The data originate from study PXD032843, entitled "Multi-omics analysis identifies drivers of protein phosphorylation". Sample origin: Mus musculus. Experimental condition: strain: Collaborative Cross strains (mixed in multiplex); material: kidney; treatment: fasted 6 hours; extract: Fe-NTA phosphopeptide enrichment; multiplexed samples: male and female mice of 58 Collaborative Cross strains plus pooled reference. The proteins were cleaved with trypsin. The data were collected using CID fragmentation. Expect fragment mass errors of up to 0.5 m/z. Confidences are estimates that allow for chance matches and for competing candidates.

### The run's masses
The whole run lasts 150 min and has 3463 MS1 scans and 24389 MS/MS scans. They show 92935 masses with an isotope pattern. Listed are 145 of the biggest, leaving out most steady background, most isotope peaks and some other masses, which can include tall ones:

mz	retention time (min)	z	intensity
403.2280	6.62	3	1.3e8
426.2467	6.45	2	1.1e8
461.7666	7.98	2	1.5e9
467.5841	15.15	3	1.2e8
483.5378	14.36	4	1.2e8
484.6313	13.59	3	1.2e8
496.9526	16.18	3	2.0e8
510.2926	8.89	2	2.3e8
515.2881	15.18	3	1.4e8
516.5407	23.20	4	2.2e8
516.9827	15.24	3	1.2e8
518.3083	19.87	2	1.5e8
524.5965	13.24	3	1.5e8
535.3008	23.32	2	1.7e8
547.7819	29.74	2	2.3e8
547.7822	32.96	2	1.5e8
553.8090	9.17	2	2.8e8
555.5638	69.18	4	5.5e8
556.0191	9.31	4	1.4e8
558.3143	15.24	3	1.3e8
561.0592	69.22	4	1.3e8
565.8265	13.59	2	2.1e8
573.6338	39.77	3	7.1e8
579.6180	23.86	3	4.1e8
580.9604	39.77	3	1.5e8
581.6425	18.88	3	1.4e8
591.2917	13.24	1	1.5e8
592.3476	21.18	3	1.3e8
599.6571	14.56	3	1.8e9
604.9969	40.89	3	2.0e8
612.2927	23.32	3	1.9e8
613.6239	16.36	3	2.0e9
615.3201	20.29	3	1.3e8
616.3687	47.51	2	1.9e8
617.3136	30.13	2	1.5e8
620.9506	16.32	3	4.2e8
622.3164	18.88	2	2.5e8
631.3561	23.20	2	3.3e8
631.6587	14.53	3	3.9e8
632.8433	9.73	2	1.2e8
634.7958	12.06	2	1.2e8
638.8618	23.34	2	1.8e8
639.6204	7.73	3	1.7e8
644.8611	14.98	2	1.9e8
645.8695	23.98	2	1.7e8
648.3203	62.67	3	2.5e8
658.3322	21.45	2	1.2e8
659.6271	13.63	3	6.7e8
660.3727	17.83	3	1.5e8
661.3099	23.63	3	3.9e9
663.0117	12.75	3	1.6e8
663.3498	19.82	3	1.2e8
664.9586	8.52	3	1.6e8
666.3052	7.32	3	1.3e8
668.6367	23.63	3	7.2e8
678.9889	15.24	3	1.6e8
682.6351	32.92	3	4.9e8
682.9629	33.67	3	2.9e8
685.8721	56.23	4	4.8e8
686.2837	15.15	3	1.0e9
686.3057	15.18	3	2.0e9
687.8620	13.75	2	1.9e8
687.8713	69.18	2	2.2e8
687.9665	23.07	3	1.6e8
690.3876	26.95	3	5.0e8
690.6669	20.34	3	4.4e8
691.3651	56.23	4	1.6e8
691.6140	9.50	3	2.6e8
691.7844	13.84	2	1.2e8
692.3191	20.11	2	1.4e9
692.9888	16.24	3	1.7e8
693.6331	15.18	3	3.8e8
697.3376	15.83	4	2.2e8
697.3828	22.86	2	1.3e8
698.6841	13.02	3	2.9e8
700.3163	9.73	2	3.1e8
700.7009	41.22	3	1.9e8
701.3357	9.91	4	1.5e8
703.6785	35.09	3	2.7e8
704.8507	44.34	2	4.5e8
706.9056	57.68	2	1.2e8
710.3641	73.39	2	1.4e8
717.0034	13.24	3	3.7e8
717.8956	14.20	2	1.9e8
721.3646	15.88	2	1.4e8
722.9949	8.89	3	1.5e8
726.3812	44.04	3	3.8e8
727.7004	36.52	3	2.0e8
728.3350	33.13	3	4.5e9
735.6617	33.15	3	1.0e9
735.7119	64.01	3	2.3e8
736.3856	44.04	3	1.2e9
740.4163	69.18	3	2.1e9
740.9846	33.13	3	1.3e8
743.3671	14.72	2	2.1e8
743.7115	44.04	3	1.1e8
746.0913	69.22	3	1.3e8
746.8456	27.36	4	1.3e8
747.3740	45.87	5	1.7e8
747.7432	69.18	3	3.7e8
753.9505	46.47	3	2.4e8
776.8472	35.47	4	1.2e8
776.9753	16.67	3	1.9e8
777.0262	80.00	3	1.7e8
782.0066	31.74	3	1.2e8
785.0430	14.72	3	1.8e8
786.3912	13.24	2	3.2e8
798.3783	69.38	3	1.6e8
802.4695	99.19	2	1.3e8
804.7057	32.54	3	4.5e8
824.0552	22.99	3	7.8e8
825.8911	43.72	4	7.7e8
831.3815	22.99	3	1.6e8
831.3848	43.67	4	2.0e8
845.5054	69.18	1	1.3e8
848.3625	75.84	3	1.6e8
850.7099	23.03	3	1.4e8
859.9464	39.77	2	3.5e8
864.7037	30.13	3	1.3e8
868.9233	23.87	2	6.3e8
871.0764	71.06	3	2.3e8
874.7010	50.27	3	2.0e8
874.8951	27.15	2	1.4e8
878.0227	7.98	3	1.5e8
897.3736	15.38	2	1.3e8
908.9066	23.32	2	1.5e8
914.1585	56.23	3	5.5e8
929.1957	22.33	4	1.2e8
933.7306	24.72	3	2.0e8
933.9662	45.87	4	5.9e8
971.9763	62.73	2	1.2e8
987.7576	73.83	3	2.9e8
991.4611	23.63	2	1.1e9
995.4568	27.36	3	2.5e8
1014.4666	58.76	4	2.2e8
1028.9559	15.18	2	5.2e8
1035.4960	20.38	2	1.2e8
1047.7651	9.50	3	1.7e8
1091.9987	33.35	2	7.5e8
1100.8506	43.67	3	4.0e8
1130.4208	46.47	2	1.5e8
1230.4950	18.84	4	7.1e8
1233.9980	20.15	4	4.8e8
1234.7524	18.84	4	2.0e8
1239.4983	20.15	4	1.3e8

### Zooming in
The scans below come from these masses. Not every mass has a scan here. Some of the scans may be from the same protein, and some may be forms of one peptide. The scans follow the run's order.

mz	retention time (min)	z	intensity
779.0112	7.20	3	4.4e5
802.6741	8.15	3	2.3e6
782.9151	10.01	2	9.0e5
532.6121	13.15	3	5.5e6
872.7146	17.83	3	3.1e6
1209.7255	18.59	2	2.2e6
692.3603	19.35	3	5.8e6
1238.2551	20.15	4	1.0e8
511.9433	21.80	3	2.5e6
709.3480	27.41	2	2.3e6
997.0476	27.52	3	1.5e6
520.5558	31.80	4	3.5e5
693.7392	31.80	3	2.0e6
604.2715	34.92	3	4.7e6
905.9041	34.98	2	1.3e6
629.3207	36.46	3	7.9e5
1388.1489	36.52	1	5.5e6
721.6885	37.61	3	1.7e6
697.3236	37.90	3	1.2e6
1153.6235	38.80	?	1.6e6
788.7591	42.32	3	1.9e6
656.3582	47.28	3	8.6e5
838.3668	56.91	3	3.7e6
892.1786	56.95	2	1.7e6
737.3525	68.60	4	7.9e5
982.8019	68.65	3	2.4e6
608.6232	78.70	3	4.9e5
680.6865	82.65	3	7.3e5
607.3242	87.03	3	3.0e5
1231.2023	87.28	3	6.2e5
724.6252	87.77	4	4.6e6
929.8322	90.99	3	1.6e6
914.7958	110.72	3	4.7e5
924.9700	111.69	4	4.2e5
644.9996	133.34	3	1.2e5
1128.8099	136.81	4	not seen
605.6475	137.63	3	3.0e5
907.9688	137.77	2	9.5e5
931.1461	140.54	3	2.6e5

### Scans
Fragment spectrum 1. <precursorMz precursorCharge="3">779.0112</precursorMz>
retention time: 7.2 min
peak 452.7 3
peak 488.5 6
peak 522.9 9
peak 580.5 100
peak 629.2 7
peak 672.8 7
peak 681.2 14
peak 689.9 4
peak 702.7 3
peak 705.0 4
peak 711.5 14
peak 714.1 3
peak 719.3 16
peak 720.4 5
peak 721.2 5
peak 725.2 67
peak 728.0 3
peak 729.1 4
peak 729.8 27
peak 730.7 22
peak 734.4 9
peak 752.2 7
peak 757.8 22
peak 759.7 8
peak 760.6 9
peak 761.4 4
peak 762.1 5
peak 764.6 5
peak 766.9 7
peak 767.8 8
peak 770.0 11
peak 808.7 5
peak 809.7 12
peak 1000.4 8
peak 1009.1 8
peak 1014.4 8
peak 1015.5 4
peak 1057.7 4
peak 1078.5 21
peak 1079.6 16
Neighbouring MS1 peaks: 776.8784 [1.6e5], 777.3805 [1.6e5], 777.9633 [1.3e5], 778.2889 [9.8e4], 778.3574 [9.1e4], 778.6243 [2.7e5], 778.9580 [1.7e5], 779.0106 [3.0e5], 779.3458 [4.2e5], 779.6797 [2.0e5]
Call: [TMTpro]-RDEQAAS[Phospho]DPM[Oxidation]DQETVSR
Reliability: good, 90%
Source protein: Protein MON2 homolog (Mon2, Q80TL7)
Peak assignments:
mz,ion
719.3,y6
1078.5,y9
681.2,y11^2
452.7,b5^2
488.5,b6^2
808.7,b11^2
766.9,y14-H3PO4^2
522.9,b7-H3PO4^2
580.5,b8-H3PO4^2
720.4,y6 M+1
1079.6,y9 M+1

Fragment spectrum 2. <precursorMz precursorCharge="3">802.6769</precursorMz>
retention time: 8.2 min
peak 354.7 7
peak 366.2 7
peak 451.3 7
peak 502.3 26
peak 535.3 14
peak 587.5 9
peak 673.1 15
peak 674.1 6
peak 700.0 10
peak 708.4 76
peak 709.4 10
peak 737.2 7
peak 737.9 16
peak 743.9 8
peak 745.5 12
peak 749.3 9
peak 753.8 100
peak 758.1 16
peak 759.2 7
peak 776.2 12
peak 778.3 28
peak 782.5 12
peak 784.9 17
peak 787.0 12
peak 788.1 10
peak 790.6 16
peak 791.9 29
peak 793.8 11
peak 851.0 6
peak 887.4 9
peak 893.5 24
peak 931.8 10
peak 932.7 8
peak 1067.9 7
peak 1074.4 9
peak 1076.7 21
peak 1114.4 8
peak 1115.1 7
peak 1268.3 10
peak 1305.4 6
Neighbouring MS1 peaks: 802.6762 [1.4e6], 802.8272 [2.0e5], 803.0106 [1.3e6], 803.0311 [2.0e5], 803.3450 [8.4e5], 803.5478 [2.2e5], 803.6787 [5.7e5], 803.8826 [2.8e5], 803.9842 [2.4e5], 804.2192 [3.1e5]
Call: [TMTpro]-DDNEDNS[Phospho]NDGTHPC[Carbamidomethyl]K[TMTpro]
Reliability: good, 95%
Source protein: PHD finger protein 10 (Phf10, Q9D8M7)
Peak assignments:
mz,ion
451.3,y1
708.4,y3
354.7,y3^2
502.3,y6^2
535.3,b2
778.3,b4
893.5,b5
887.4,y13-H3PO4^2
1305.4,b9-H3PO4
709.4,y3 M+1

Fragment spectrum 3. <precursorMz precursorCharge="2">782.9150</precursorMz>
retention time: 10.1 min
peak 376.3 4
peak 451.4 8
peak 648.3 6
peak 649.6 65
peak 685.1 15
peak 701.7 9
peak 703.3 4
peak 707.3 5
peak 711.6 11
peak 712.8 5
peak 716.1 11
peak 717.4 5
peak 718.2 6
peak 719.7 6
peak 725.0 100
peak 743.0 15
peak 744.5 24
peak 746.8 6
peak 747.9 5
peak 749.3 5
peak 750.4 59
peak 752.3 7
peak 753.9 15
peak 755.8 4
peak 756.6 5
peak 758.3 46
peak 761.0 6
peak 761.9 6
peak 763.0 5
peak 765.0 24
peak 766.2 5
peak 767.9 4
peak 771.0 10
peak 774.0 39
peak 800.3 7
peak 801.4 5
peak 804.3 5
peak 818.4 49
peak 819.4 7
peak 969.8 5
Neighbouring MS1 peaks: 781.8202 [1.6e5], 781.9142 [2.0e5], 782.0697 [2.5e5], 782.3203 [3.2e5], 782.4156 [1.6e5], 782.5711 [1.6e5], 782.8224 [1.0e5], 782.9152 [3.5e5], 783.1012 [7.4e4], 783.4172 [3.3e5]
Call: [TMTpro]-ASNAS[Phospho]TPTK[TMTpro]
Reliability: fair, 80%
Runners-up: [TMTpro]-ASNAST[Phospho]PTK[TMTpro] - speculative, 15%
The fragments leave the site open.
Source protein: Cyclin-dependent kinase 13 (Cdk13, Q69ZA1)
Peak assignments, taking the likeliest candidate:
mz,ion
451.4,y1
649.6,y3
750.4,y4
376.3,b1
648.3,b4
717.4,b5-H3PO4
818.4,b6-H3PO4
774.0,precursor-H2O^2

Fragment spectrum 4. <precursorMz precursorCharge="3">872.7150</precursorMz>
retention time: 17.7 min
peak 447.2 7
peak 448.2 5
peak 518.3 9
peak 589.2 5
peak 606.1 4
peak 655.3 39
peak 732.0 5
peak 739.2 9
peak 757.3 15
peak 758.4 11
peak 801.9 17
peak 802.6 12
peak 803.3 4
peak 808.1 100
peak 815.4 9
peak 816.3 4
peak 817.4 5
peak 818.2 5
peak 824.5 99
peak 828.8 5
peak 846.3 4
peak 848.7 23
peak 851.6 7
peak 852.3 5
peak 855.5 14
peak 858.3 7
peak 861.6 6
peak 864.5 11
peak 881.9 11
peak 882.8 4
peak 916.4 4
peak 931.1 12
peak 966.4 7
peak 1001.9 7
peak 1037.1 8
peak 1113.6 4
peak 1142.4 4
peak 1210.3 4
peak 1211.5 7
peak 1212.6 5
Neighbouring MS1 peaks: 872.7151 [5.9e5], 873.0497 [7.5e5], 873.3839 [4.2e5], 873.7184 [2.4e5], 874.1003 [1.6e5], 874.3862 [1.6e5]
Call: [TMTpro]-ASVAS[Phospho]DPES[Phospho]PPGGNEPAAASGQR
Reliability: tentative, 45%
Runners-up: [TMTpro]-AS[Phospho]VASDPES[Phospho]PPGGNEPAAASGQR - tentative, 40%
The fragments leave the site open.
Source protein: mRNA cap guanine-N(7) methyltransferase (Rnmt, Q9D0L8)
Peak assignments, taking the likeliest candidate:
mz,ion
447.2,y4
518.3,y5
589.2,y6
757.3,y8
1211.5,y13
851.6,y17^2
739.2,y8-H2O
817.4,b6-H3PO4
802.6,y17-H3PO4^2 or y16^2

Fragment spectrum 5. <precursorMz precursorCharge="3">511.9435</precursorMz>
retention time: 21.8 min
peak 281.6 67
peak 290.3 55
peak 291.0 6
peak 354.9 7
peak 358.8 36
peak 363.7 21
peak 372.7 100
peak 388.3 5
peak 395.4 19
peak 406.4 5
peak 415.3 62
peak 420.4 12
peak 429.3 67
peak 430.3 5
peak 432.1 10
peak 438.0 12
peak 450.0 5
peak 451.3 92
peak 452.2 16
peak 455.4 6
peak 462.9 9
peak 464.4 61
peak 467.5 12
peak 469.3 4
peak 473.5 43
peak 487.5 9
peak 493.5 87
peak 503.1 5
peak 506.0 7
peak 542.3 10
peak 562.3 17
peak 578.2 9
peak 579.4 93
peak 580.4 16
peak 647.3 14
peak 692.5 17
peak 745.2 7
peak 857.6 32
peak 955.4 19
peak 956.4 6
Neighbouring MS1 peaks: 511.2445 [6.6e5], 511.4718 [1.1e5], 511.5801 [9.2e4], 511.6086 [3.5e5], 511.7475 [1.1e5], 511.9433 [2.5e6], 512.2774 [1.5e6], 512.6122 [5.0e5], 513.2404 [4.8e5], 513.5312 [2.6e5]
Call: [TMTpro]-DSAS[Phospho]PIQK[TMTpro]
Reliability: fair, 80%
Runners-up: [TMTpro]-DS[Phospho]ASPIQK[TMTpro] - speculative, 15%
The fragments leave the site open.
Source protein: Treacle protein (Tcof1, O08784)
Peak assignments, taking the likeliest candidate:
mz,ion
451.3,y1
579.4,y2
290.3,y2^2
692.5,y3
395.4,y4^2
578.2,b3
745.2,b4
955.4,b6
542.3,b7^2
562.3,y2-NH3
647.3,b4-H3PO4
372.7,b5-H3PO4^2
429.3,b6-H3PO4^2
469.3,b6-H2O^2
493.5,b7-H3PO4^2
452.2,y1 M+1
580.4,y2 M+1

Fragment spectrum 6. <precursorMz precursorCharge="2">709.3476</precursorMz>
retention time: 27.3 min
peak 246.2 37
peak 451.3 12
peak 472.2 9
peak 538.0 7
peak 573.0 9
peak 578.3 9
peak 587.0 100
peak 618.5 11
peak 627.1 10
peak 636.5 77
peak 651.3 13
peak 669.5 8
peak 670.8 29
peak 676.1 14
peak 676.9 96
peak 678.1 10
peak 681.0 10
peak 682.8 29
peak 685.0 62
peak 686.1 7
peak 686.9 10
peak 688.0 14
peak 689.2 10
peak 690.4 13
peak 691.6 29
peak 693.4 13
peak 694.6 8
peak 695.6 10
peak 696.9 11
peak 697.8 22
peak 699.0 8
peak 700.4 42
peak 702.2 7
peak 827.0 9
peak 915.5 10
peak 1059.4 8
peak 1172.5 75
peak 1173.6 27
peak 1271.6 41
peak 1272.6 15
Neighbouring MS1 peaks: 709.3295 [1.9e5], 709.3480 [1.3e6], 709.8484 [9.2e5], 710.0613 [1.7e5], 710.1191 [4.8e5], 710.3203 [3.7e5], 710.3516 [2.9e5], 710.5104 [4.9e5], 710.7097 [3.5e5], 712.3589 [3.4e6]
Call: [TMTpro]-QTS[Phospho]VDSGIVQ
Reliability: tentative, 60%
Runners-up: [TMTpro]-QT[Phospho]SVDSGIVQ - speculative, 35%; [TMTpro]-QTSVDS[Phospho]GIVQ - speculative, 5%
The fragments leave the site open.
Source protein: Dedicator of cytokinesis protein 1 (Dock1, Q8BUR4)
Peak assignments, taking the likeliest candidate:
mz,ion
246.2,y2
618.5,y6
915.5,b5
1059.4,b7
1172.5,b8
1271.6,b9
702.2,b4-H3PO4
700.4,precursor-H2O^2
1272.6,b9 M+1

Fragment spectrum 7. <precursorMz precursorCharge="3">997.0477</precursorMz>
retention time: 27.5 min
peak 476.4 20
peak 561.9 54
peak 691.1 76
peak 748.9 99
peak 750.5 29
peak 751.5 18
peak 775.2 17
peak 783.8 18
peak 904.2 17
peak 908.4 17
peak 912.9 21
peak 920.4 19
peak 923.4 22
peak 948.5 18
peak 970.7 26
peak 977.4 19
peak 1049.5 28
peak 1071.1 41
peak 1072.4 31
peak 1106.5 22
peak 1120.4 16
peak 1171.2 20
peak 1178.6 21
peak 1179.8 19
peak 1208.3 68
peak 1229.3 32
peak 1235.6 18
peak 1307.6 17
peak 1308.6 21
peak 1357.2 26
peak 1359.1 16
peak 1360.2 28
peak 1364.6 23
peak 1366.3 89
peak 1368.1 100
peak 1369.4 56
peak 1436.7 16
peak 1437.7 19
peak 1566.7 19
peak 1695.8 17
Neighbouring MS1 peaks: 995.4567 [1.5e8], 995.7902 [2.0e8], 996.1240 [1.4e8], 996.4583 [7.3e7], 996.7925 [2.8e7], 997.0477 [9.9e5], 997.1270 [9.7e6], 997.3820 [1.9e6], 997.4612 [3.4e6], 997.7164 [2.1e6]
Call: [TMTpro]-VEEEEEEEEEEEEEEEEEEDE
Reliability: good, 90%
Source protein: High mobility group protein B3 (Hmgb3, O54879)
Peak assignments:
mz,ion
908.4,y7
920.4,b5
1049.5,b6
1178.6,b7
1307.6,b8
1436.7,b9
783.8,b10^2

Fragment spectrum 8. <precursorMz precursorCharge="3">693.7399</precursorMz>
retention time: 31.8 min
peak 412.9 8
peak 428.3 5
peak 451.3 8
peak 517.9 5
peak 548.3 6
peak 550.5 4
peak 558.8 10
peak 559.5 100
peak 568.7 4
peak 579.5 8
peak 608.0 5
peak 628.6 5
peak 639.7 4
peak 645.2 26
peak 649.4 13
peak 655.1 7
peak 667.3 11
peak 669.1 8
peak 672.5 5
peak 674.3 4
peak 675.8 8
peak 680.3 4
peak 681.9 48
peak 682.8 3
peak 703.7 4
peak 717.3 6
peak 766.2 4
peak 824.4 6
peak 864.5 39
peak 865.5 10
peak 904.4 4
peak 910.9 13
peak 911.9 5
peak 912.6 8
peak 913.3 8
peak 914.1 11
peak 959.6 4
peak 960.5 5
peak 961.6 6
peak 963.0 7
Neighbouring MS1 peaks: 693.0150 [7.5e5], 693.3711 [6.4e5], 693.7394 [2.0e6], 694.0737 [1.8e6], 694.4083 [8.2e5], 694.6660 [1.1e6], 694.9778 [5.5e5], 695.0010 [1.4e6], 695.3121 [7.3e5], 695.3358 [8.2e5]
Call: [TMTpro]-SK[TMTpro]PLT[Phospho]PSTGAK[TMTpro]
Reliability: good, 95%
Source protein: Cyclin-dependent kinase 13 (Cdk13, Q69ZA1)
Peak assignments:
mz,ion
451.3,y1
680.3,y4
864.5,y6
628.6,y9^2
824.4,b2
412.9,b2^2
559.5,b5-H3PO4^2
608.0,b6-H3PO4^2
766.2,b10-H3PO4^2
579.5,y3 or y9-H3PO4^2
865.5,y6 M+1

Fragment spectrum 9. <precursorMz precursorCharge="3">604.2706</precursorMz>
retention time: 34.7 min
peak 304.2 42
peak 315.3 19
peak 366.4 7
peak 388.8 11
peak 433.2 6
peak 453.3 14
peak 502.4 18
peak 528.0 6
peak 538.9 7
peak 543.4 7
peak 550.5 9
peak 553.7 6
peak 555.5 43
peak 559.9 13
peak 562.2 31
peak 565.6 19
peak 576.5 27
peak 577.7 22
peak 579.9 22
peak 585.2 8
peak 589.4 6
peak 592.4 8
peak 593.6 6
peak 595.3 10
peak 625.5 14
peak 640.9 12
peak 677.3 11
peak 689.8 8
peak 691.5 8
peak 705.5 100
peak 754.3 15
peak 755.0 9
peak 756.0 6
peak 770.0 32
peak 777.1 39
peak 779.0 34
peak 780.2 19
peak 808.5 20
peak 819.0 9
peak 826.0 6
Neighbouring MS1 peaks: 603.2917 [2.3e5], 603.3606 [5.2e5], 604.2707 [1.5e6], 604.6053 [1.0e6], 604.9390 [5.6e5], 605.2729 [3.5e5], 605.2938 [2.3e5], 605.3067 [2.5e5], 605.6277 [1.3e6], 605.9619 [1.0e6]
Call: [TMTpro]-RVS[Phospho]FEMDEEER
Reliability: firm, 99%
Source protein: MICOS complex subunit Mic25 (Chchd6, Q91VN4)
Peak assignments:
mz,ion
304.2,y2
433.2,y3
562.2,y4
677.3,y5
808.5,y6
502.4,b5^2
625.5,b7^2
689.8,b8^2
754.3,b9^2
819.0,b10^2
315.3,b3-H3PO4^2
388.8,b4-H3PO4^2
453.3,b5-H3PO4^2
576.5,b7-H3PO4^2
640.9,b8-H3PO4^2
705.5,b9-H3PO4^2
770.0,b10-H3PO4^2

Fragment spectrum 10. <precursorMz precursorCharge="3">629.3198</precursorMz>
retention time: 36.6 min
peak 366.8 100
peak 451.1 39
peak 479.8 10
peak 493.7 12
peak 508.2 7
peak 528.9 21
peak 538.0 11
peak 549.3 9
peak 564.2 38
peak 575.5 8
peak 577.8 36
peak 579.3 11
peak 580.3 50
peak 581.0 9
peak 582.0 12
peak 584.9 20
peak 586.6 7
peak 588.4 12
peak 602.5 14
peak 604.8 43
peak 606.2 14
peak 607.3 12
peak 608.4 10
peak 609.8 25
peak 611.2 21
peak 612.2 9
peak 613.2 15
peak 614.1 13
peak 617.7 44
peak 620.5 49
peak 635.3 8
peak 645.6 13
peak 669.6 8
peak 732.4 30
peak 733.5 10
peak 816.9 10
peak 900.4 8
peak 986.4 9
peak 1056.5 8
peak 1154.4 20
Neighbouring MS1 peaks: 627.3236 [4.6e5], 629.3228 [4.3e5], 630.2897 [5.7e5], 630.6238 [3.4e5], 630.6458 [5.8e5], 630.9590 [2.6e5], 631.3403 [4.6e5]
Call: not identified

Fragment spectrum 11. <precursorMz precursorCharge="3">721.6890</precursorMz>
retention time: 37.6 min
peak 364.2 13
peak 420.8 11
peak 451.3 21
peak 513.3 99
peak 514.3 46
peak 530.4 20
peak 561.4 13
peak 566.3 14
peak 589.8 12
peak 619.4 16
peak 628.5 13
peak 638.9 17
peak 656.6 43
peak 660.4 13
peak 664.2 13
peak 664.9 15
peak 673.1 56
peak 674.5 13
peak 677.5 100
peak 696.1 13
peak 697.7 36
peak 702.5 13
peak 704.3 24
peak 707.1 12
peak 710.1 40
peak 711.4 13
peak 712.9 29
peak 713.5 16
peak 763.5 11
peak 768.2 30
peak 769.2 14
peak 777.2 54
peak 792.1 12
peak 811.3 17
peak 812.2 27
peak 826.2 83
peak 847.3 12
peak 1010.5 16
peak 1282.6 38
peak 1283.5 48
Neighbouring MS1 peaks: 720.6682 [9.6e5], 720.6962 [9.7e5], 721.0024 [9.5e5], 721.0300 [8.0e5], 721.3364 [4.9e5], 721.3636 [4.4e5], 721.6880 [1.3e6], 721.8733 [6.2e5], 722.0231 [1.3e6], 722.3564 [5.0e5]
Call: [TMTpro]-SS[Phospho]HELGNQDQGIPQLR
Reliability: fair, 75%
Runners-up: [TMTpro]-S[Phospho]SHELGNQDQGIPQLR - speculative, 15%
The fragments leave the site open.
Source protein: GTPase IMAP family member 4 (Gimap4, Q99JY3)
Peak assignments, taking the likeliest candidate:
mz,ion
513.3,y4
811.3,y7
696.1,b3
619.4,b8^2
826.2,b12^2
420.8,b5-H3PO4^2
777.2,b12-H3PO4^2
364.2,a1 or b4-H3PO4^2

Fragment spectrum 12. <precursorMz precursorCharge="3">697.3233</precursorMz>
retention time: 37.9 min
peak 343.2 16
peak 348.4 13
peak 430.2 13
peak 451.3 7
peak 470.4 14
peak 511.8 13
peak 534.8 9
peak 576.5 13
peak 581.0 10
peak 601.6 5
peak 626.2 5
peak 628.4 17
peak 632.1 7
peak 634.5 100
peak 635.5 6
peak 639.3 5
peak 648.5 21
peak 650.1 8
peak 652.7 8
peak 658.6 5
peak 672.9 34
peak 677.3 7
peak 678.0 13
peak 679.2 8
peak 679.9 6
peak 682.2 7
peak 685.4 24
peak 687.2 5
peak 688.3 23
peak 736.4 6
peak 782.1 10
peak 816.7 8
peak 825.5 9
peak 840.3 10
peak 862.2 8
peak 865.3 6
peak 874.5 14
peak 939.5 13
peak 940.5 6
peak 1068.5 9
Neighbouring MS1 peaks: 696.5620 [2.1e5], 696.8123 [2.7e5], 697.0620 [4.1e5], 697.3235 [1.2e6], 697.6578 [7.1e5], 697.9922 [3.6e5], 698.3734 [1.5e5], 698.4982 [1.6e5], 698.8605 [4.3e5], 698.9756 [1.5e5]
Call: [TMTpro]-YISDGVEC[Carbamidomethyl]S[Phospho]PPASPAR
Reliability: fair, 80%
Runners-up: [TMTpro]-YISDGVEC[Carbamidomethyl]SPPAS[Phospho]PAR - speculative, 20%
The fragments leave the site open.
Source protein: MARVEL domain-containing protein 2 (Marveld2, Q3UZP0)
Peak assignments, taking the likeliest candidate:
mz,ion
343.2,y3
430.2,y4
348.4,y7^2
862.2,y8
511.8,y9^2
576.5,y10^2
626.2,y11^2
840.3,b5
939.5,b6
470.4,b6^2
1068.5,b7
534.8,b7^2
874.5,b13^2
677.3,y7-H2O
782.1,b12-H3PO4^2
825.5,b13-H3PO4^2
865.3,b13-H2O^2
940.5,b6 M+1

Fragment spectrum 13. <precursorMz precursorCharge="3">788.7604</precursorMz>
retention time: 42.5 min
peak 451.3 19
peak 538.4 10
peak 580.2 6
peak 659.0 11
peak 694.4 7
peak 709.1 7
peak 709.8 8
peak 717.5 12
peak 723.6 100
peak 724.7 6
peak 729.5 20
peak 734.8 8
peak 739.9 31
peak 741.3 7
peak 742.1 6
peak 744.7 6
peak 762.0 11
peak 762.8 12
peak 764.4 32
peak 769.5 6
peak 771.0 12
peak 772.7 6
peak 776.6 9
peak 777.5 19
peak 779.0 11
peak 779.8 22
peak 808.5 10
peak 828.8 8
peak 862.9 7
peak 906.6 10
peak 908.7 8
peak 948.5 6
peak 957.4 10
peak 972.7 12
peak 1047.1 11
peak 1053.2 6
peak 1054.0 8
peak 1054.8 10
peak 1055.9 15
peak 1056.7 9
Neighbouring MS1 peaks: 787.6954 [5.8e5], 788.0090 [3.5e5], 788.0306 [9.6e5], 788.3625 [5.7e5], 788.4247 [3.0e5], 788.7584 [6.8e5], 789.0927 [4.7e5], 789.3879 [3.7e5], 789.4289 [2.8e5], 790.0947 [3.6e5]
Call: no confident match

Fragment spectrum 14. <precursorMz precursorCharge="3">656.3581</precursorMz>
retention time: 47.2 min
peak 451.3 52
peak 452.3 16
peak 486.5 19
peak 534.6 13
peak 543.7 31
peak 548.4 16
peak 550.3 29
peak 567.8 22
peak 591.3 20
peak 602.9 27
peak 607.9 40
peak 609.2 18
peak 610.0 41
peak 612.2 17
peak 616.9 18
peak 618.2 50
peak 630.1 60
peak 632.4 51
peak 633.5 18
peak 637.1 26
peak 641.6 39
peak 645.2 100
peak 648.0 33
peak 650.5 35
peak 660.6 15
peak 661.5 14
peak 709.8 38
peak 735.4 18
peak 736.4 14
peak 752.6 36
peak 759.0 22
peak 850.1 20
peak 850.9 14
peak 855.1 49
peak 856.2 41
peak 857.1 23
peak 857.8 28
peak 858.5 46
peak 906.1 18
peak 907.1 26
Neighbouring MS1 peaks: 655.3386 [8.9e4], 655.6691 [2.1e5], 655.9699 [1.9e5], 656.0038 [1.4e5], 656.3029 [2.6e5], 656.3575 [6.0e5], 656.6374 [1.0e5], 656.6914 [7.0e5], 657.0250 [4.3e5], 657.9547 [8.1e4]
Call: [TMTpro]-TRS[Phospho]EINFGQVK[TMTpro]
Reliability: good, 90%
Runners-up: [TMTpro]-T[Phospho]RSEINFGQVK[TMTpro] - speculative, 5%
The fragments leave the site open.
Source protein: Mitogen-activated protein kinase kinase kinase kinase 3 (Map4k3, Q99JP0)
Peak assignments, taking the likeliest candidate:
mz,ion
451.3,y1
550.3,y2
735.4,y4
858.5,b4
486.5,b5^2
543.7,b6^2
616.9,b7^2
645.2,b8^2
759.0,b10^2
567.8,b7-H3PO4^2
660.6,b9-H3PO4^2
709.8,b10-H3PO4^2 or b9^2
650.5,precursor-H2O^3
452.3,y1 M+1

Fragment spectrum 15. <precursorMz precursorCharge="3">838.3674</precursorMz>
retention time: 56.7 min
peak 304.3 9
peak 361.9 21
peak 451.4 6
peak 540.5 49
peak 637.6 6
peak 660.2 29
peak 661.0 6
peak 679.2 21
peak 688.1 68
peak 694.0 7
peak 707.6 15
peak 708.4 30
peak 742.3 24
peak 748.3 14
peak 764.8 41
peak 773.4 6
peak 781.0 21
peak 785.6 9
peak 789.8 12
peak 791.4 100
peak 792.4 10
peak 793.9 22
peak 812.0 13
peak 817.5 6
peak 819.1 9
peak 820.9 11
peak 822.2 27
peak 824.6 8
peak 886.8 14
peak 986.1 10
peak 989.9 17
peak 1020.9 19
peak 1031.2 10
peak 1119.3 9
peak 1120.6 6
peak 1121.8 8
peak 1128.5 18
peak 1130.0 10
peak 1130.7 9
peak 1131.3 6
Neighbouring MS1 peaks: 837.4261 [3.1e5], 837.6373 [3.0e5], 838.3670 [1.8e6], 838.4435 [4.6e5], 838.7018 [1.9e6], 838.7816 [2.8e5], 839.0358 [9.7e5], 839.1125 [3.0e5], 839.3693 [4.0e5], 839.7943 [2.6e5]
Call: [Acetyl]-MYTS[Phospho]HEDIGYDLEDDRK[TMTpro]
Reliability: fair, 65%
Runners-up: [Acetyl]-MYT[Phospho]SHEDIGYDLEDDRK[TMTpro] - speculative, 35%
The fragments leave the site open.
Source protein: Monocarboxylate transporter 14 (Slc16a14, Q8K1C7)
Peak assignments, taking the likeliest candidate:
mz,ion
451.4,y1
304.3,y2^2
361.9,y3^2
540.5,y6^2
679.2,y8^2
764.8,y10^2
822.2,y11^2
886.8,y12^2
781.0,y16^3
742.3,b5
986.1,b7
694.0,y15-H3PO4^3
1121.8,y16-H3PO4^2
773.4,b6-H3PO4
789.8,b13-H3PO4^2
660.2,b10^2 or y14-H3PO4^3

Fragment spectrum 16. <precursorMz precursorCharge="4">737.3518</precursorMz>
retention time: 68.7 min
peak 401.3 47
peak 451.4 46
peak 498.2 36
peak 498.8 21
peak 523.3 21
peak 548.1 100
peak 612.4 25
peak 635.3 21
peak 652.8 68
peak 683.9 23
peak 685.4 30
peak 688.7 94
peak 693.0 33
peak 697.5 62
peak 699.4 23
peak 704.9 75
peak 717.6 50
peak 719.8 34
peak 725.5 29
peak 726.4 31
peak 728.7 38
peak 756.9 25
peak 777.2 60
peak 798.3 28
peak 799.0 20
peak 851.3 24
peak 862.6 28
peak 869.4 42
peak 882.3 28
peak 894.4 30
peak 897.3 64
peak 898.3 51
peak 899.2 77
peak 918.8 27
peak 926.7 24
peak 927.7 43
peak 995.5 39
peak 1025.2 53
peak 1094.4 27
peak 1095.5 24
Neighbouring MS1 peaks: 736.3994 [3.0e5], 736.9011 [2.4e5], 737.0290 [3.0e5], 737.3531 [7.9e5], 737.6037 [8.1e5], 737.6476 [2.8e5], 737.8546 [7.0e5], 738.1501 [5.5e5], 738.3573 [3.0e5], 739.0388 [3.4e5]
Call: [TMTpro]-EFGEDLVEQNSSYVQDS[Phospho]PSK[TMTpro]
Reliability: good, 90%
Source protein: mRNA cap guanine-N(7) methyltransferase (Rnmt, Q9D0L8)
Peak assignments:
mz,ion
451.4,y1
635.3,y3
523.3,y6^2
798.3,y11^2
862.6,y12^2
882.3,b5
995.5,b6
1094.4,b7
612.4,b8^2
777.2,b11^2

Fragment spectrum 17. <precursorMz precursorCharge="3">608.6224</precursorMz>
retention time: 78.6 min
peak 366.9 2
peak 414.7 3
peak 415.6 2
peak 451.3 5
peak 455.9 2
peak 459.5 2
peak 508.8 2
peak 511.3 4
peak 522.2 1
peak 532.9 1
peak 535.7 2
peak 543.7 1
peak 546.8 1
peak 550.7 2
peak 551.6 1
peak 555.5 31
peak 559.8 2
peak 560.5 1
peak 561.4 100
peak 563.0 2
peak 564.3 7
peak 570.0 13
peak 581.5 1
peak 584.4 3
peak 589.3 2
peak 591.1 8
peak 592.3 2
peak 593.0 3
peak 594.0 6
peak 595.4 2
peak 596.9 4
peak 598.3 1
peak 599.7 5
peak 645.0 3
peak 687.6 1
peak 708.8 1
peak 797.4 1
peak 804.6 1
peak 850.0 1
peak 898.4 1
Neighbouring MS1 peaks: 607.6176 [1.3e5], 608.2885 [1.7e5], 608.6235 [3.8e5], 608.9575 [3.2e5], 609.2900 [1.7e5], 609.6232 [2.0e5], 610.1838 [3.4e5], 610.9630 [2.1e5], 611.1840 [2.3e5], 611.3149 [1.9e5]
Call: no peptide assigned

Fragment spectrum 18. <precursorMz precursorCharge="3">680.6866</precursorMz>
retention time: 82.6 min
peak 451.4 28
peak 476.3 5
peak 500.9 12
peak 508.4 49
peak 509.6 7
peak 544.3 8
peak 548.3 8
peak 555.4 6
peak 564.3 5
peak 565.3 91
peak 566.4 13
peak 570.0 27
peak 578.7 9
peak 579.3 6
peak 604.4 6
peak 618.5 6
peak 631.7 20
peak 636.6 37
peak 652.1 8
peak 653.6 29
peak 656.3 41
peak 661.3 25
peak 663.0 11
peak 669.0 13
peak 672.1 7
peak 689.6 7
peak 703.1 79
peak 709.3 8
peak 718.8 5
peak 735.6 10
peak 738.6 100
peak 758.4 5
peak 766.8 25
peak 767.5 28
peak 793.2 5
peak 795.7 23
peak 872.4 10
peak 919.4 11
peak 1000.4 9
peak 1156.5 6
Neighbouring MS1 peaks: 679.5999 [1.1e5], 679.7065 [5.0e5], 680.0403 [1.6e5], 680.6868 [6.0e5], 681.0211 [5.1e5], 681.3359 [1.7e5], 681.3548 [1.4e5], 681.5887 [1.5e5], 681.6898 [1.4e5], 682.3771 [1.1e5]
Call: [TMTpro]-TS[Phospho]WIQSSMVAGGK[TMTpro]
Reliability: fair, 75%
Runners-up: [TMTpro]-T[Phospho]SWIQSSMVAGGK[TMTpro] - speculative, 25%
The fragments leave the site open.
Source protein: Urea transporter 2 (Slc14a2, Q8R4T9)
Peak assignments, taking the likeliest candidate:
mz,ion
451.4,y1
508.4,y2
565.3,y3
636.6,y4
735.6,y5
872.4,b4
1000.4,b5
500.9,b5^2
544.3,b6^2
653.6,b8^2
703.1,b9^2
738.6,b10^2
766.8,b11^2
795.7,b12^2
548.3,y3-NH3
618.5,y4-H2O
555.4,b2-H2O
661.3,b3-H3PO4
1156.5,b7-H2O
578.7,b7-H2O^2
604.4,b8-H3PO4^2
689.6,b10-H3PO4^2
509.6,y2 M+1
566.4,y3 M+1

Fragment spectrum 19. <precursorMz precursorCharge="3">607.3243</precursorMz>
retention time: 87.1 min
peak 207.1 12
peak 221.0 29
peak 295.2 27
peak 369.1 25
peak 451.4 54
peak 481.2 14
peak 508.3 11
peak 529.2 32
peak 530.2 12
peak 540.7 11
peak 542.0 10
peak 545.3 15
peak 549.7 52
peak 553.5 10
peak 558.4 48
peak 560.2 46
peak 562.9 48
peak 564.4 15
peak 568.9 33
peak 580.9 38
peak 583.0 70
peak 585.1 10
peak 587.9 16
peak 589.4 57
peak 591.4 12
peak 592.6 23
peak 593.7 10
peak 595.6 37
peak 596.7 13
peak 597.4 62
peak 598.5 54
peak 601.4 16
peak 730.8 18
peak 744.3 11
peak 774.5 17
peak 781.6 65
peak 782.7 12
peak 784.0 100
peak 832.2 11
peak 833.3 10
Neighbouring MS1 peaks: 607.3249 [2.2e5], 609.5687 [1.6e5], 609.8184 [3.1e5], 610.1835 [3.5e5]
Call: none found

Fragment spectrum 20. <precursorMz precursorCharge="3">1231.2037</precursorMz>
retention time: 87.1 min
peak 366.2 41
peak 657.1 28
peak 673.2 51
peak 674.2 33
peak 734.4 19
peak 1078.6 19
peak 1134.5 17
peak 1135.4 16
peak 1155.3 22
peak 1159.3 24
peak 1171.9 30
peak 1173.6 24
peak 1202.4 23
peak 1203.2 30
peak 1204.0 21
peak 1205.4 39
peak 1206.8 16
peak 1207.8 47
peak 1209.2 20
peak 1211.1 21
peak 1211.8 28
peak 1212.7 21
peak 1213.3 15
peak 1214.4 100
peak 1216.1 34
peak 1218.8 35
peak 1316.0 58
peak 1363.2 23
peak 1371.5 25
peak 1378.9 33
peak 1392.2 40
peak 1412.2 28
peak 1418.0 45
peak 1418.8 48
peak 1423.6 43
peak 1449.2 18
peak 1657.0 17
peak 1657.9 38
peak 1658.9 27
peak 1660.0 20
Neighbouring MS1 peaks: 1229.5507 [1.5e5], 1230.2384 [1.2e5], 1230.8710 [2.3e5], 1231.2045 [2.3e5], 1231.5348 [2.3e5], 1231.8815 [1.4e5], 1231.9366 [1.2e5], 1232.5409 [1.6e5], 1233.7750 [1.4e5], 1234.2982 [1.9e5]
Call: unknown

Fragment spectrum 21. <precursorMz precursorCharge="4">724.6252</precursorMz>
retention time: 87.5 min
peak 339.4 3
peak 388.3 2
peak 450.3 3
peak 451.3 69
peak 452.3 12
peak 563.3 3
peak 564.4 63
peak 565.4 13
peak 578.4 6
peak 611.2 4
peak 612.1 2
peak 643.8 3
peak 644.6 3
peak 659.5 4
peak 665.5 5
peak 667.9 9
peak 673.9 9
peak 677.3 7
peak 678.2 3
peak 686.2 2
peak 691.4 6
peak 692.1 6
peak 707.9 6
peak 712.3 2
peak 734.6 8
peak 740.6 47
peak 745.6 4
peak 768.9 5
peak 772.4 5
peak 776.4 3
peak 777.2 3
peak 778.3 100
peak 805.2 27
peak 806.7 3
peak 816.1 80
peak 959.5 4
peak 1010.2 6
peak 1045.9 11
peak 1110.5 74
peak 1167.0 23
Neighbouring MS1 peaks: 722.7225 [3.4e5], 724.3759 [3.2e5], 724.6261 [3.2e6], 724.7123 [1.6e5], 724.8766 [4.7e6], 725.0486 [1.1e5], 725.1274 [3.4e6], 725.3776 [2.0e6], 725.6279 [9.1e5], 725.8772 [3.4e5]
Call: [TMTpro]-GSTS[Phospho]PDLLMHQGPPDTAEIIK[TMTpro]
Reliability: fair, 70%
Runners-up: [TMTpro]-GS[Phospho]TSPDLLMHQGPPDTAEIIK[TMTpro] - speculative, 15%; [TMTpro]-GST[Phospho]SPDLLMHQGPPDTAEIIK[TMTpro] - speculative, 10%
The fragments leave the site open.
Source protein: Alpha-ketoglutarate dehydrogenase component 4 (Kgd4, Q9CQX8)
Peak assignments, taking the likeliest candidate:
mz,ion
451.3,y1
564.4,y2
677.3,y3
339.4,y3^2
806.7,y4
712.3,b10^2
776.4,b11^2
959.5,b15^2
1010.2,b16^2
1045.9,b17^2
1110.5,b18^2
1167.0,b19^2
659.5,y3-H2O
452.3,y1 M+1
565.4,y2 M+1
678.2,y3 M+1

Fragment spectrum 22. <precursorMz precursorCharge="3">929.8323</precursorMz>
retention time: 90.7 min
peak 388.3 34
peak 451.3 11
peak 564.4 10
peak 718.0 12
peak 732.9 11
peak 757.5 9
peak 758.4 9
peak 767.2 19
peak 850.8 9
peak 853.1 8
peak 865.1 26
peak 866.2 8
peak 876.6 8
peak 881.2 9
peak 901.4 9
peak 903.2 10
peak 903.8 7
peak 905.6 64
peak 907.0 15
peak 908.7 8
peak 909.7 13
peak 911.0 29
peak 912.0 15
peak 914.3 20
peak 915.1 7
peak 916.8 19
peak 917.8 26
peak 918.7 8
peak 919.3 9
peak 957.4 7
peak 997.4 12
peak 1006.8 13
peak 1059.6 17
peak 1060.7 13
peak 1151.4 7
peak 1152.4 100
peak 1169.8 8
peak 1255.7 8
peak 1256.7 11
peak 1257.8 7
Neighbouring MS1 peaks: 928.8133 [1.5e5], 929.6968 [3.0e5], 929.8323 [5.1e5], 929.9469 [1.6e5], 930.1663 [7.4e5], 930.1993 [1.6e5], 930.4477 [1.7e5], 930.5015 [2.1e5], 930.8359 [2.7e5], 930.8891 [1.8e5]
Call: [TMTpro]-T[Phospho]PPDTELHQEPVPADLVLK[TMTpro]
Reliability: fair, 70%
Runners-up: [TMTpro]-TPPDT[Phospho]ELHQEPVPADLVLK[TMTpro] - speculative, 20%
The fragments leave the site open.
Source protein: FYVE and coiled-coil domain-containing protein 1 (Fyco1, Q8VDC1)
Peak assignments, taking the likeliest candidate:
mz,ion
451.3,y1
564.4,y2
1059.6,y7
1255.7,y9
865.1,b12^2
1006.8,b15^2
718.0,b10-H3PO4^2
957.4,b15-H3PO4^2
1060.7,y7 M+1

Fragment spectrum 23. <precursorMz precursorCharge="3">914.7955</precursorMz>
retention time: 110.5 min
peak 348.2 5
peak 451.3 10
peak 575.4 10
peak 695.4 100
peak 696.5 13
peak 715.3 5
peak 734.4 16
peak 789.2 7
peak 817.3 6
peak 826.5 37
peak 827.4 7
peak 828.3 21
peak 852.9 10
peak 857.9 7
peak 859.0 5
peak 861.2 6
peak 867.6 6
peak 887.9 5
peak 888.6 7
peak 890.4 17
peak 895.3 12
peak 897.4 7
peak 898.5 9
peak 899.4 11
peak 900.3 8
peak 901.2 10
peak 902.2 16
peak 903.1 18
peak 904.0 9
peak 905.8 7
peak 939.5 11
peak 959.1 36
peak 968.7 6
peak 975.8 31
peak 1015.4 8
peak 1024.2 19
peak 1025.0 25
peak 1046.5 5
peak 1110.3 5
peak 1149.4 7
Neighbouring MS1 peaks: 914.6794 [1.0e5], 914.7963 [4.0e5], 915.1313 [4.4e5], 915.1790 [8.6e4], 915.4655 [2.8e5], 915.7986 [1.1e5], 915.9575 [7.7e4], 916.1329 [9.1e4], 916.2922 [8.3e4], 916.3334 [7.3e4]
Call: [TMTpro]-ST[Phospho]AALSGDTASC[Carbamidomethyl]SPIIMPFK[TMTpro]
Reliability: speculative, 35%
Runners-up: [TMTpro]-S[Phospho]TAALSGDTASC[Carbamidomethyl]SPIIMPFK[TMTpro] - speculative, 30%; [TMTpro]-STAALSGDTASC[Carbamidomethyl]S[Phospho]PIIMPFK[TMTpro] - speculative, 15%; anything else - speculative, 20%
The fragments leave the site open.
Source protein: Ensconsin (Map7, O88735), if the peptide is right
Peak assignments, taking the likeliest candidate:
mz,ion
451.3,y1
695.4,y3
348.2,y3^2
826.5,y4
939.5,y5
575.4,y7^2
715.3,b4
902.2,b15^2
959.1,b16^2
817.3,b6-H3PO4
897.4,b6-H2O
975.8,b17-H3PO4^2
1015.4,b17-H2O^2
828.3,y12^2 or b5
1024.2,b18-H3PO4^2 or b17^2
696.5,y3 M+1
827.4,y4 M+1

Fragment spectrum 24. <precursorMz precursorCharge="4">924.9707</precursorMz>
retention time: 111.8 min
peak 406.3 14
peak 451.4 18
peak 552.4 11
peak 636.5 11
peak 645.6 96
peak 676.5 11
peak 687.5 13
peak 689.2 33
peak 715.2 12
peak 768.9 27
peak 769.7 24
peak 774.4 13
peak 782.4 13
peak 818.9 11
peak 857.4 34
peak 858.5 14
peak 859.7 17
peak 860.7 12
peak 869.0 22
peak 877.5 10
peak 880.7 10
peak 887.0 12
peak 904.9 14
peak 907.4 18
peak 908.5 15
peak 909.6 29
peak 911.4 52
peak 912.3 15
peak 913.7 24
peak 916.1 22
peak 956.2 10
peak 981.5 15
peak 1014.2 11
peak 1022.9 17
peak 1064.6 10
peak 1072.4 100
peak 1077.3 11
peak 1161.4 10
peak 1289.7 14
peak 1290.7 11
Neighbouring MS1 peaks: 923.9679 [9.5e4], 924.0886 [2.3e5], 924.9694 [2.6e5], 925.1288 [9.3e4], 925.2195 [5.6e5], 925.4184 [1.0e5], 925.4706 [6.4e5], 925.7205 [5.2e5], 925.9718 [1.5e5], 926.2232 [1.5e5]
Call: [TMTpro]-TPALST[Phospho]PPLDVQNLETVC[Carbamidomethyl]SPPAIEDDTK[TMTpro]
Reliability: fair, 70%
Runners-up: [TMTpro]-TPALSTPPLDVQNLET[Phospho]VC[Carbamidomethyl]SPPAIEDDTK[TMTpro] - speculative, 10%; [TMTpro]-TPALS[Phospho]TPPLDVQNLETVC[Carbamidomethyl]SPPAIEDDTK[TMTpro] - speculative, 5%; anything else - speculative, 15%
The fragments leave the site open.
Source protein: Serine/threonine-protein kinase 11-interacting protein (Stk11ip, Q3TAA7)
Peak assignments, taking the likeliest candidate:
mz,ion
451.4,y1
552.4,y2
782.4,y4
911.4,y5
1289.7,y9
645.6,y9^2
768.9,y11^2
869.0,y13^2
406.3,b1
687.5,b4
774.4,b5
1161.4,b18^2
857.4,b6-H3PO4
907.4,b14-H2O^2
689.2,y10^2 or b10^2
858.5,b6-H3PO4 M+1
912.3,y5 M+1
1290.7,y9 M+1

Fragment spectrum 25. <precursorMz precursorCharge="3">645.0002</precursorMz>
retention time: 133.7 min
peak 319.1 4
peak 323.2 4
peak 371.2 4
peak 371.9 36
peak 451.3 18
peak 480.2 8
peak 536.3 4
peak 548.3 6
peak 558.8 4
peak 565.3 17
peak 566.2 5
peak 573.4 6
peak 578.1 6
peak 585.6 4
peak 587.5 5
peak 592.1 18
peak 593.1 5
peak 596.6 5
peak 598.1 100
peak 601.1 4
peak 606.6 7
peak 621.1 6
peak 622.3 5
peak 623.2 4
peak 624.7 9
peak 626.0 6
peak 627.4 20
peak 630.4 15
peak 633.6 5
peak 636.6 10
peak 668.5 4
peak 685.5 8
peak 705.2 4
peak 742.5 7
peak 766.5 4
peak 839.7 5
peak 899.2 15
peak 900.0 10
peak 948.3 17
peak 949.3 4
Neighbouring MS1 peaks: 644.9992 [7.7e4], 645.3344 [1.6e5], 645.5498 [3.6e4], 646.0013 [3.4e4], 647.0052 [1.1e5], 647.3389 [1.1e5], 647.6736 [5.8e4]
Call: unassigned

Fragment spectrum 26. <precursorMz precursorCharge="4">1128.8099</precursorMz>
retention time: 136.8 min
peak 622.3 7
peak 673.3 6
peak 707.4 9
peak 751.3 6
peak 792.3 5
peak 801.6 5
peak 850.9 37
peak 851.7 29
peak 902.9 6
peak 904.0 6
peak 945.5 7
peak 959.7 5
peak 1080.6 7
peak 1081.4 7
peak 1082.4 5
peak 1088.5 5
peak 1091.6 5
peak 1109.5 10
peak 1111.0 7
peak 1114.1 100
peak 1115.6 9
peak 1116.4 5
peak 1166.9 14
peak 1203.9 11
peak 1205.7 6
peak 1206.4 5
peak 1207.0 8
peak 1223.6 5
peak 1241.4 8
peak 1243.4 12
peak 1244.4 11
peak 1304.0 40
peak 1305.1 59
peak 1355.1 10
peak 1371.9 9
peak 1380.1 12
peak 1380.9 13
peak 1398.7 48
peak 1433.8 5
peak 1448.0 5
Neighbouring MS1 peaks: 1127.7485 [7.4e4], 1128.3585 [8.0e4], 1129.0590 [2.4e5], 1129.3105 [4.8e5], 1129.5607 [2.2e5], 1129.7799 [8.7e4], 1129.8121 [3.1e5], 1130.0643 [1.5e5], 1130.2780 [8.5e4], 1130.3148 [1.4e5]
Call: [TMTpro]-EALNIIGDISTSTVSTPVPPPVDDTWLQNTSGHS[Phospho]PTPQR
Reliability: tentative, 50%
Runners-up: [TMTpro]-EALNIIGDISTSTVSTPVPPPVDDTWLQNTSGHSPT[Phospho]PQR - speculative, 25%; anything else - speculative, 25%
The fragments leave the site open.
Source protein: Dynamin-2 (Dnm2, P39054), if the peptide is right
Peak assignments, taking the likeliest candidate:
mz,ion
1205.7,y21^2
1304.0,y23^2
1166.9,y32^3
1305.1,b23^2
904.0,y16-H3PO4^2
1206.4,y22-H3PO4^2
1091.6,b19-H2O^2
1243.4,y11-H2O or b9

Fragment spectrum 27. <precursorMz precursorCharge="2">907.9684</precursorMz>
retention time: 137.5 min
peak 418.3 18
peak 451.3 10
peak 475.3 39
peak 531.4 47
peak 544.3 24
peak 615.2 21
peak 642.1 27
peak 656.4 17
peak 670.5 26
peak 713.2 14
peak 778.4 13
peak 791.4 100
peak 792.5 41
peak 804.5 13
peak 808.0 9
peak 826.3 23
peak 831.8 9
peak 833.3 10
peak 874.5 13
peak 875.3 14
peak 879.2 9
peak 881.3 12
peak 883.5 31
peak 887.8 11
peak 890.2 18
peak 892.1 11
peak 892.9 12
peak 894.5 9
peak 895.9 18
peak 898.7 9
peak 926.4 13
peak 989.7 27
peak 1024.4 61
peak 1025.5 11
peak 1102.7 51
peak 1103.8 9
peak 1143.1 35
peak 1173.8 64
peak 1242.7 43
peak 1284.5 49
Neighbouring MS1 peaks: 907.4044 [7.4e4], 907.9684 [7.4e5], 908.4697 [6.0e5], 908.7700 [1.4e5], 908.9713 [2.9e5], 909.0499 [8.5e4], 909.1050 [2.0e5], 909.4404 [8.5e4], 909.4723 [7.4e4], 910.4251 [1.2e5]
Call: [TMTpro]-LLPYPTLAS[Phospho]PPFD
Reliability: firm, 99%
Source protein: Isoform 2 of TCF3 fusion partner homolog (Tfpt, Q3U1J1-2) (or a close relative)
Peak assignments:
mz,ion
475.3,y4
642.1,y5
713.2,y6
826.3,y7
1024.4,y9
1284.5,y11
418.3,b1
531.4,b2
791.4,b4
989.7,b6
1102.7,b7
1173.8,b8
544.3,y5-H3PO4
615.2,y6-H3PO4
926.4,y9-H3PO4
1242.7,b9-H3PO4
792.5,b4 M+1
1025.5,y9 M+1
1103.8,b7 M+1

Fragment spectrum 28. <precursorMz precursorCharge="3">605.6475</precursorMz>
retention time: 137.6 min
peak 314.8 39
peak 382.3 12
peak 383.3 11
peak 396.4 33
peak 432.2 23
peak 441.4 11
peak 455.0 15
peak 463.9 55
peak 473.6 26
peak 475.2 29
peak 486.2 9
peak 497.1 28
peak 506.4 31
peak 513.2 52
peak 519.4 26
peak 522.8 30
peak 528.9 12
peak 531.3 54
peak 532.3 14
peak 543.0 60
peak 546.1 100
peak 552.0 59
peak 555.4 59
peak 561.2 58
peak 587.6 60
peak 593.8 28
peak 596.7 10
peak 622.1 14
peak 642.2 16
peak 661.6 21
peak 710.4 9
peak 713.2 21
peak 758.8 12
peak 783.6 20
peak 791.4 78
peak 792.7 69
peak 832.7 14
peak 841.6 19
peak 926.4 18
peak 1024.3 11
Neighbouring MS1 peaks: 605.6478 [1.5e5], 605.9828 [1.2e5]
The same neutral mass as scan 27, in a different charge state and at about the same time. The peaks in common include that scan's b2, b4, y4, y5, y6 and y9.
Call: [TMTpro]-LLPYPTLAS[Phospho]PPFD
Reliability: good, 90%
Source protein: Isoform 2 of TCF3 fusion partner homolog (Tfpt, Q3U1J1-2) (or a close relative)
Peak assignments:
mz,ion
475.2,y4
642.2,y5
713.2,y6
1024.3,y9
531.3,b2
791.4,b4
552.0,b7^2
587.6,b8^2
841.6,b12^2
926.4,y9-H3PO4
486.2,b6-H2O^2
543.0,b7-H2O^2
622.1,b9-H3PO4^2
710.4,b10-H2O^2
792.7,b12-H3PO4^2
832.7,b12-H2O^2
532.3,b2 M+1

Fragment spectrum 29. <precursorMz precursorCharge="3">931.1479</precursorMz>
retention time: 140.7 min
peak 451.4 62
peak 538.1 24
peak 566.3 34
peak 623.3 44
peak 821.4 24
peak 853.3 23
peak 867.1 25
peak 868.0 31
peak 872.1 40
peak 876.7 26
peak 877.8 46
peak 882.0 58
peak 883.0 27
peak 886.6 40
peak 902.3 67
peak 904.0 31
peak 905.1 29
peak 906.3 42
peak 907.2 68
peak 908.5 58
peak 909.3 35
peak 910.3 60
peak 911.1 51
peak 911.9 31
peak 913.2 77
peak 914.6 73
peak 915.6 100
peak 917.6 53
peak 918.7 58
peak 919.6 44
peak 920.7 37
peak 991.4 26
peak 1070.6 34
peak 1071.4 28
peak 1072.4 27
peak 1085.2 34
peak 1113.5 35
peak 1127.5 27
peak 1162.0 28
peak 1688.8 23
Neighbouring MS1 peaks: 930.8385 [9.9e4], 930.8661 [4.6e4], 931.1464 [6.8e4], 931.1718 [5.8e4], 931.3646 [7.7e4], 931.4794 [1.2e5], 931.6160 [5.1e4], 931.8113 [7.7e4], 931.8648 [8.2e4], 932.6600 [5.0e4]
Call: [TMTpro]-SSSS[Phospho]PELQTLQDILGDLGDK[TMTpro]
Reliability: speculative, 30%
Runners-up: [TMTpro]-SSS[Phospho]SPELQTLQDILGDLGDK[TMTpro] - speculative, 30%; [TMTpro]-SS[Phospho]SSPELQTLQDILGDLGDK[TMTpro] - speculative, 25%; anything else - speculative, 15%
The fragments leave the site open.
Source protein: Tuberin (Tsc2, Q61037)
Peak assignments, taking the likeliest candidate:
mz,ion
451.4,y1
623.3,y3
908.5,y6
1085.2,b17^2
1162.0,b19-H2O^2
566.3,y2 or b3
1113.5,y17^2 or b18^2
909.3,y6 M+1

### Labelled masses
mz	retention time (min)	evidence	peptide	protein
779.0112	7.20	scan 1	[TMTpro]-RDEQAAS[Phospho]DPM[Oxidation]DQETVSR	Mon2
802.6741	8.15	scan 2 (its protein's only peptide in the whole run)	[TMTpro]-DDNEDNS[Phospho]NDGTHPC[Carbamidomethyl]K[TMTpro]	Phf10 (rests on one peptide)
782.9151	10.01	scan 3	[TMTpro]-ASNAS[Phospho]TPTK[TMTpro] (site uncertain)	Cdk13
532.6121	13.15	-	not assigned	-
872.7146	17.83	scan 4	[TMTpro]-ASVAS[Phospho]DPES[Phospho]PPGGNEPAAASGQR (site uncertain)	Rnmt
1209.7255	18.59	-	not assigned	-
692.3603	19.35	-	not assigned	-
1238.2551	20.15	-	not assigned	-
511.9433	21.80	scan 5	[TMTpro]-DSAS[Phospho]PIQK[TMTpro] (site uncertain)	Tcof1
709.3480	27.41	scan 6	[TMTpro]-QTS[Phospho]VDSGIVQ (site uncertain)	Dock1
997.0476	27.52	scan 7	[TMTpro]-VEEEEEEEEEEEEEEEEEEDE	Hmgb3
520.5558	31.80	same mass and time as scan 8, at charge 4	[TMTpro]-SK[TMTpro]PLT[Phospho]PSTGAK[TMTpro]	Cdk13
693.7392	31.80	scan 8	[TMTpro]-SK[TMTpro]PLT[Phospho]PSTGAK[TMTpro]	Cdk13
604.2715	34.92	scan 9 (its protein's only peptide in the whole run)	[TMTpro]-RVS[Phospho]FEMDEEER	Chchd6 (rests on one peptide)
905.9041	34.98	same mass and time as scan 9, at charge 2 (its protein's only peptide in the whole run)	[TMTpro]-RVS[Phospho]FEMDEEER	Chchd6 (rests on one peptide)
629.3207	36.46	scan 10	not assigned	-
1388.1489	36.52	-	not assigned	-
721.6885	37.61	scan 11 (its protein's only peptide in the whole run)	[TMTpro]-SS[Phospho]HELGNQDQGIPQLR (site uncertain)	Gimap4 (rests on one peptide)
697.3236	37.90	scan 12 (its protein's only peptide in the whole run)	[TMTpro]-YISDGVEC[Carbamidomethyl]S[Phospho]PPASPAR (site uncertain)	Marveld2 (rests on one peptide)
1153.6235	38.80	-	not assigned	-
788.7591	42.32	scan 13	not assigned	-
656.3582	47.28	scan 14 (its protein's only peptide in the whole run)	[TMTpro]-TRS[Phospho]EINFGQVK[TMTpro] (site uncertain)	Map4k3 (rests on one peptide)
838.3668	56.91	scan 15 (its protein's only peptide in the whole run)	[Acetyl]-MYTS[Phospho]HEDIGYDLEDDRK[TMTpro] (site uncertain)	Slc16a14 (rests on one peptide)
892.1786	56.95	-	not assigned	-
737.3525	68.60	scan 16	[TMTpro]-EFGEDLVEQNSSYVQDS[Phospho]PSK[TMTpro]	Rnmt
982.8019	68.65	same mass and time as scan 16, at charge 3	[TMTpro]-EFGEDLVEQNSSYVQDS[Phospho]PSK[TMTpro]	Rnmt
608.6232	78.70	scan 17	not assigned	-
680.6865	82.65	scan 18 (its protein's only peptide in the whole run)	[TMTpro]-TS[Phospho]WIQSSMVAGGK[TMTpro] (site uncertain)	Slc14a2 (rests on one peptide)
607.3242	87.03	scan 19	not assigned	-
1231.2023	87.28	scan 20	not assigned	-
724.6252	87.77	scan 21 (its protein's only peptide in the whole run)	[TMTpro]-GSTS[Phospho]PDLLMHQGPPDTAEIIK[TMTpro] (site uncertain)	Kgd4 (rests on one peptide)
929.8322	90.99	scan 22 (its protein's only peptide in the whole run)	[TMTpro]-T[Phospho]PPDTELHQEPVPADLVLK[TMTpro] (site uncertain)	Fyco1 (rests on one peptide)
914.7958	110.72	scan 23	[TMTpro]-ST[Phospho]AALSGDTASC[Carbamidomethyl]SPIIMPFK[TMTpro] (only a guess)	Map7, if the peptide is right
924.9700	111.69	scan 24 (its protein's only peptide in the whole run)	[TMTpro]-TPALST[Phospho]PPLDVQNLETVC[Carbamidomethyl]SPPAIEDDTK[TMTpro] (site uncertain)	Stk11ip (rests on one peptide)
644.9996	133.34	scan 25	not assigned	-
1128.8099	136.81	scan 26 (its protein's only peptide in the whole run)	[TMTpro]-EALNIIGDISTSTVSTPVPPPVDDTWLQNTSGHS[Phospho]PTPQR (uncertain)	Dnm2, if the peptide is right (rests on one peptide)
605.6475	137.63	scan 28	[TMTpro]-LLPYPTLAS[Phospho]PPFD	Tfpt (or a close relative)
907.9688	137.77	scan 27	[TMTpro]-LLPYPTLAS[Phospho]PPFD	Tfpt (or a close relative)
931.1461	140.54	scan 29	[TMTpro]-SSSS[Phospho]PELQTLQDILGDLGDK[TMTpro] (site uncertain)	Tsc2

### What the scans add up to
- Scans 3 and 8: 2 peptides of Cyclin-dependent kinase 13 (Cdk13, Q69ZA1). These scans cover residues 490-498 and 584-594 of its 1511 residues.
- Scans 4 and 16: 2 peptides of mRNA cap guanine-N(7) methyltransferase (Rnmt, Q9D0L8). These scans cover residues 7-29 and 48-67 of its 465 residues.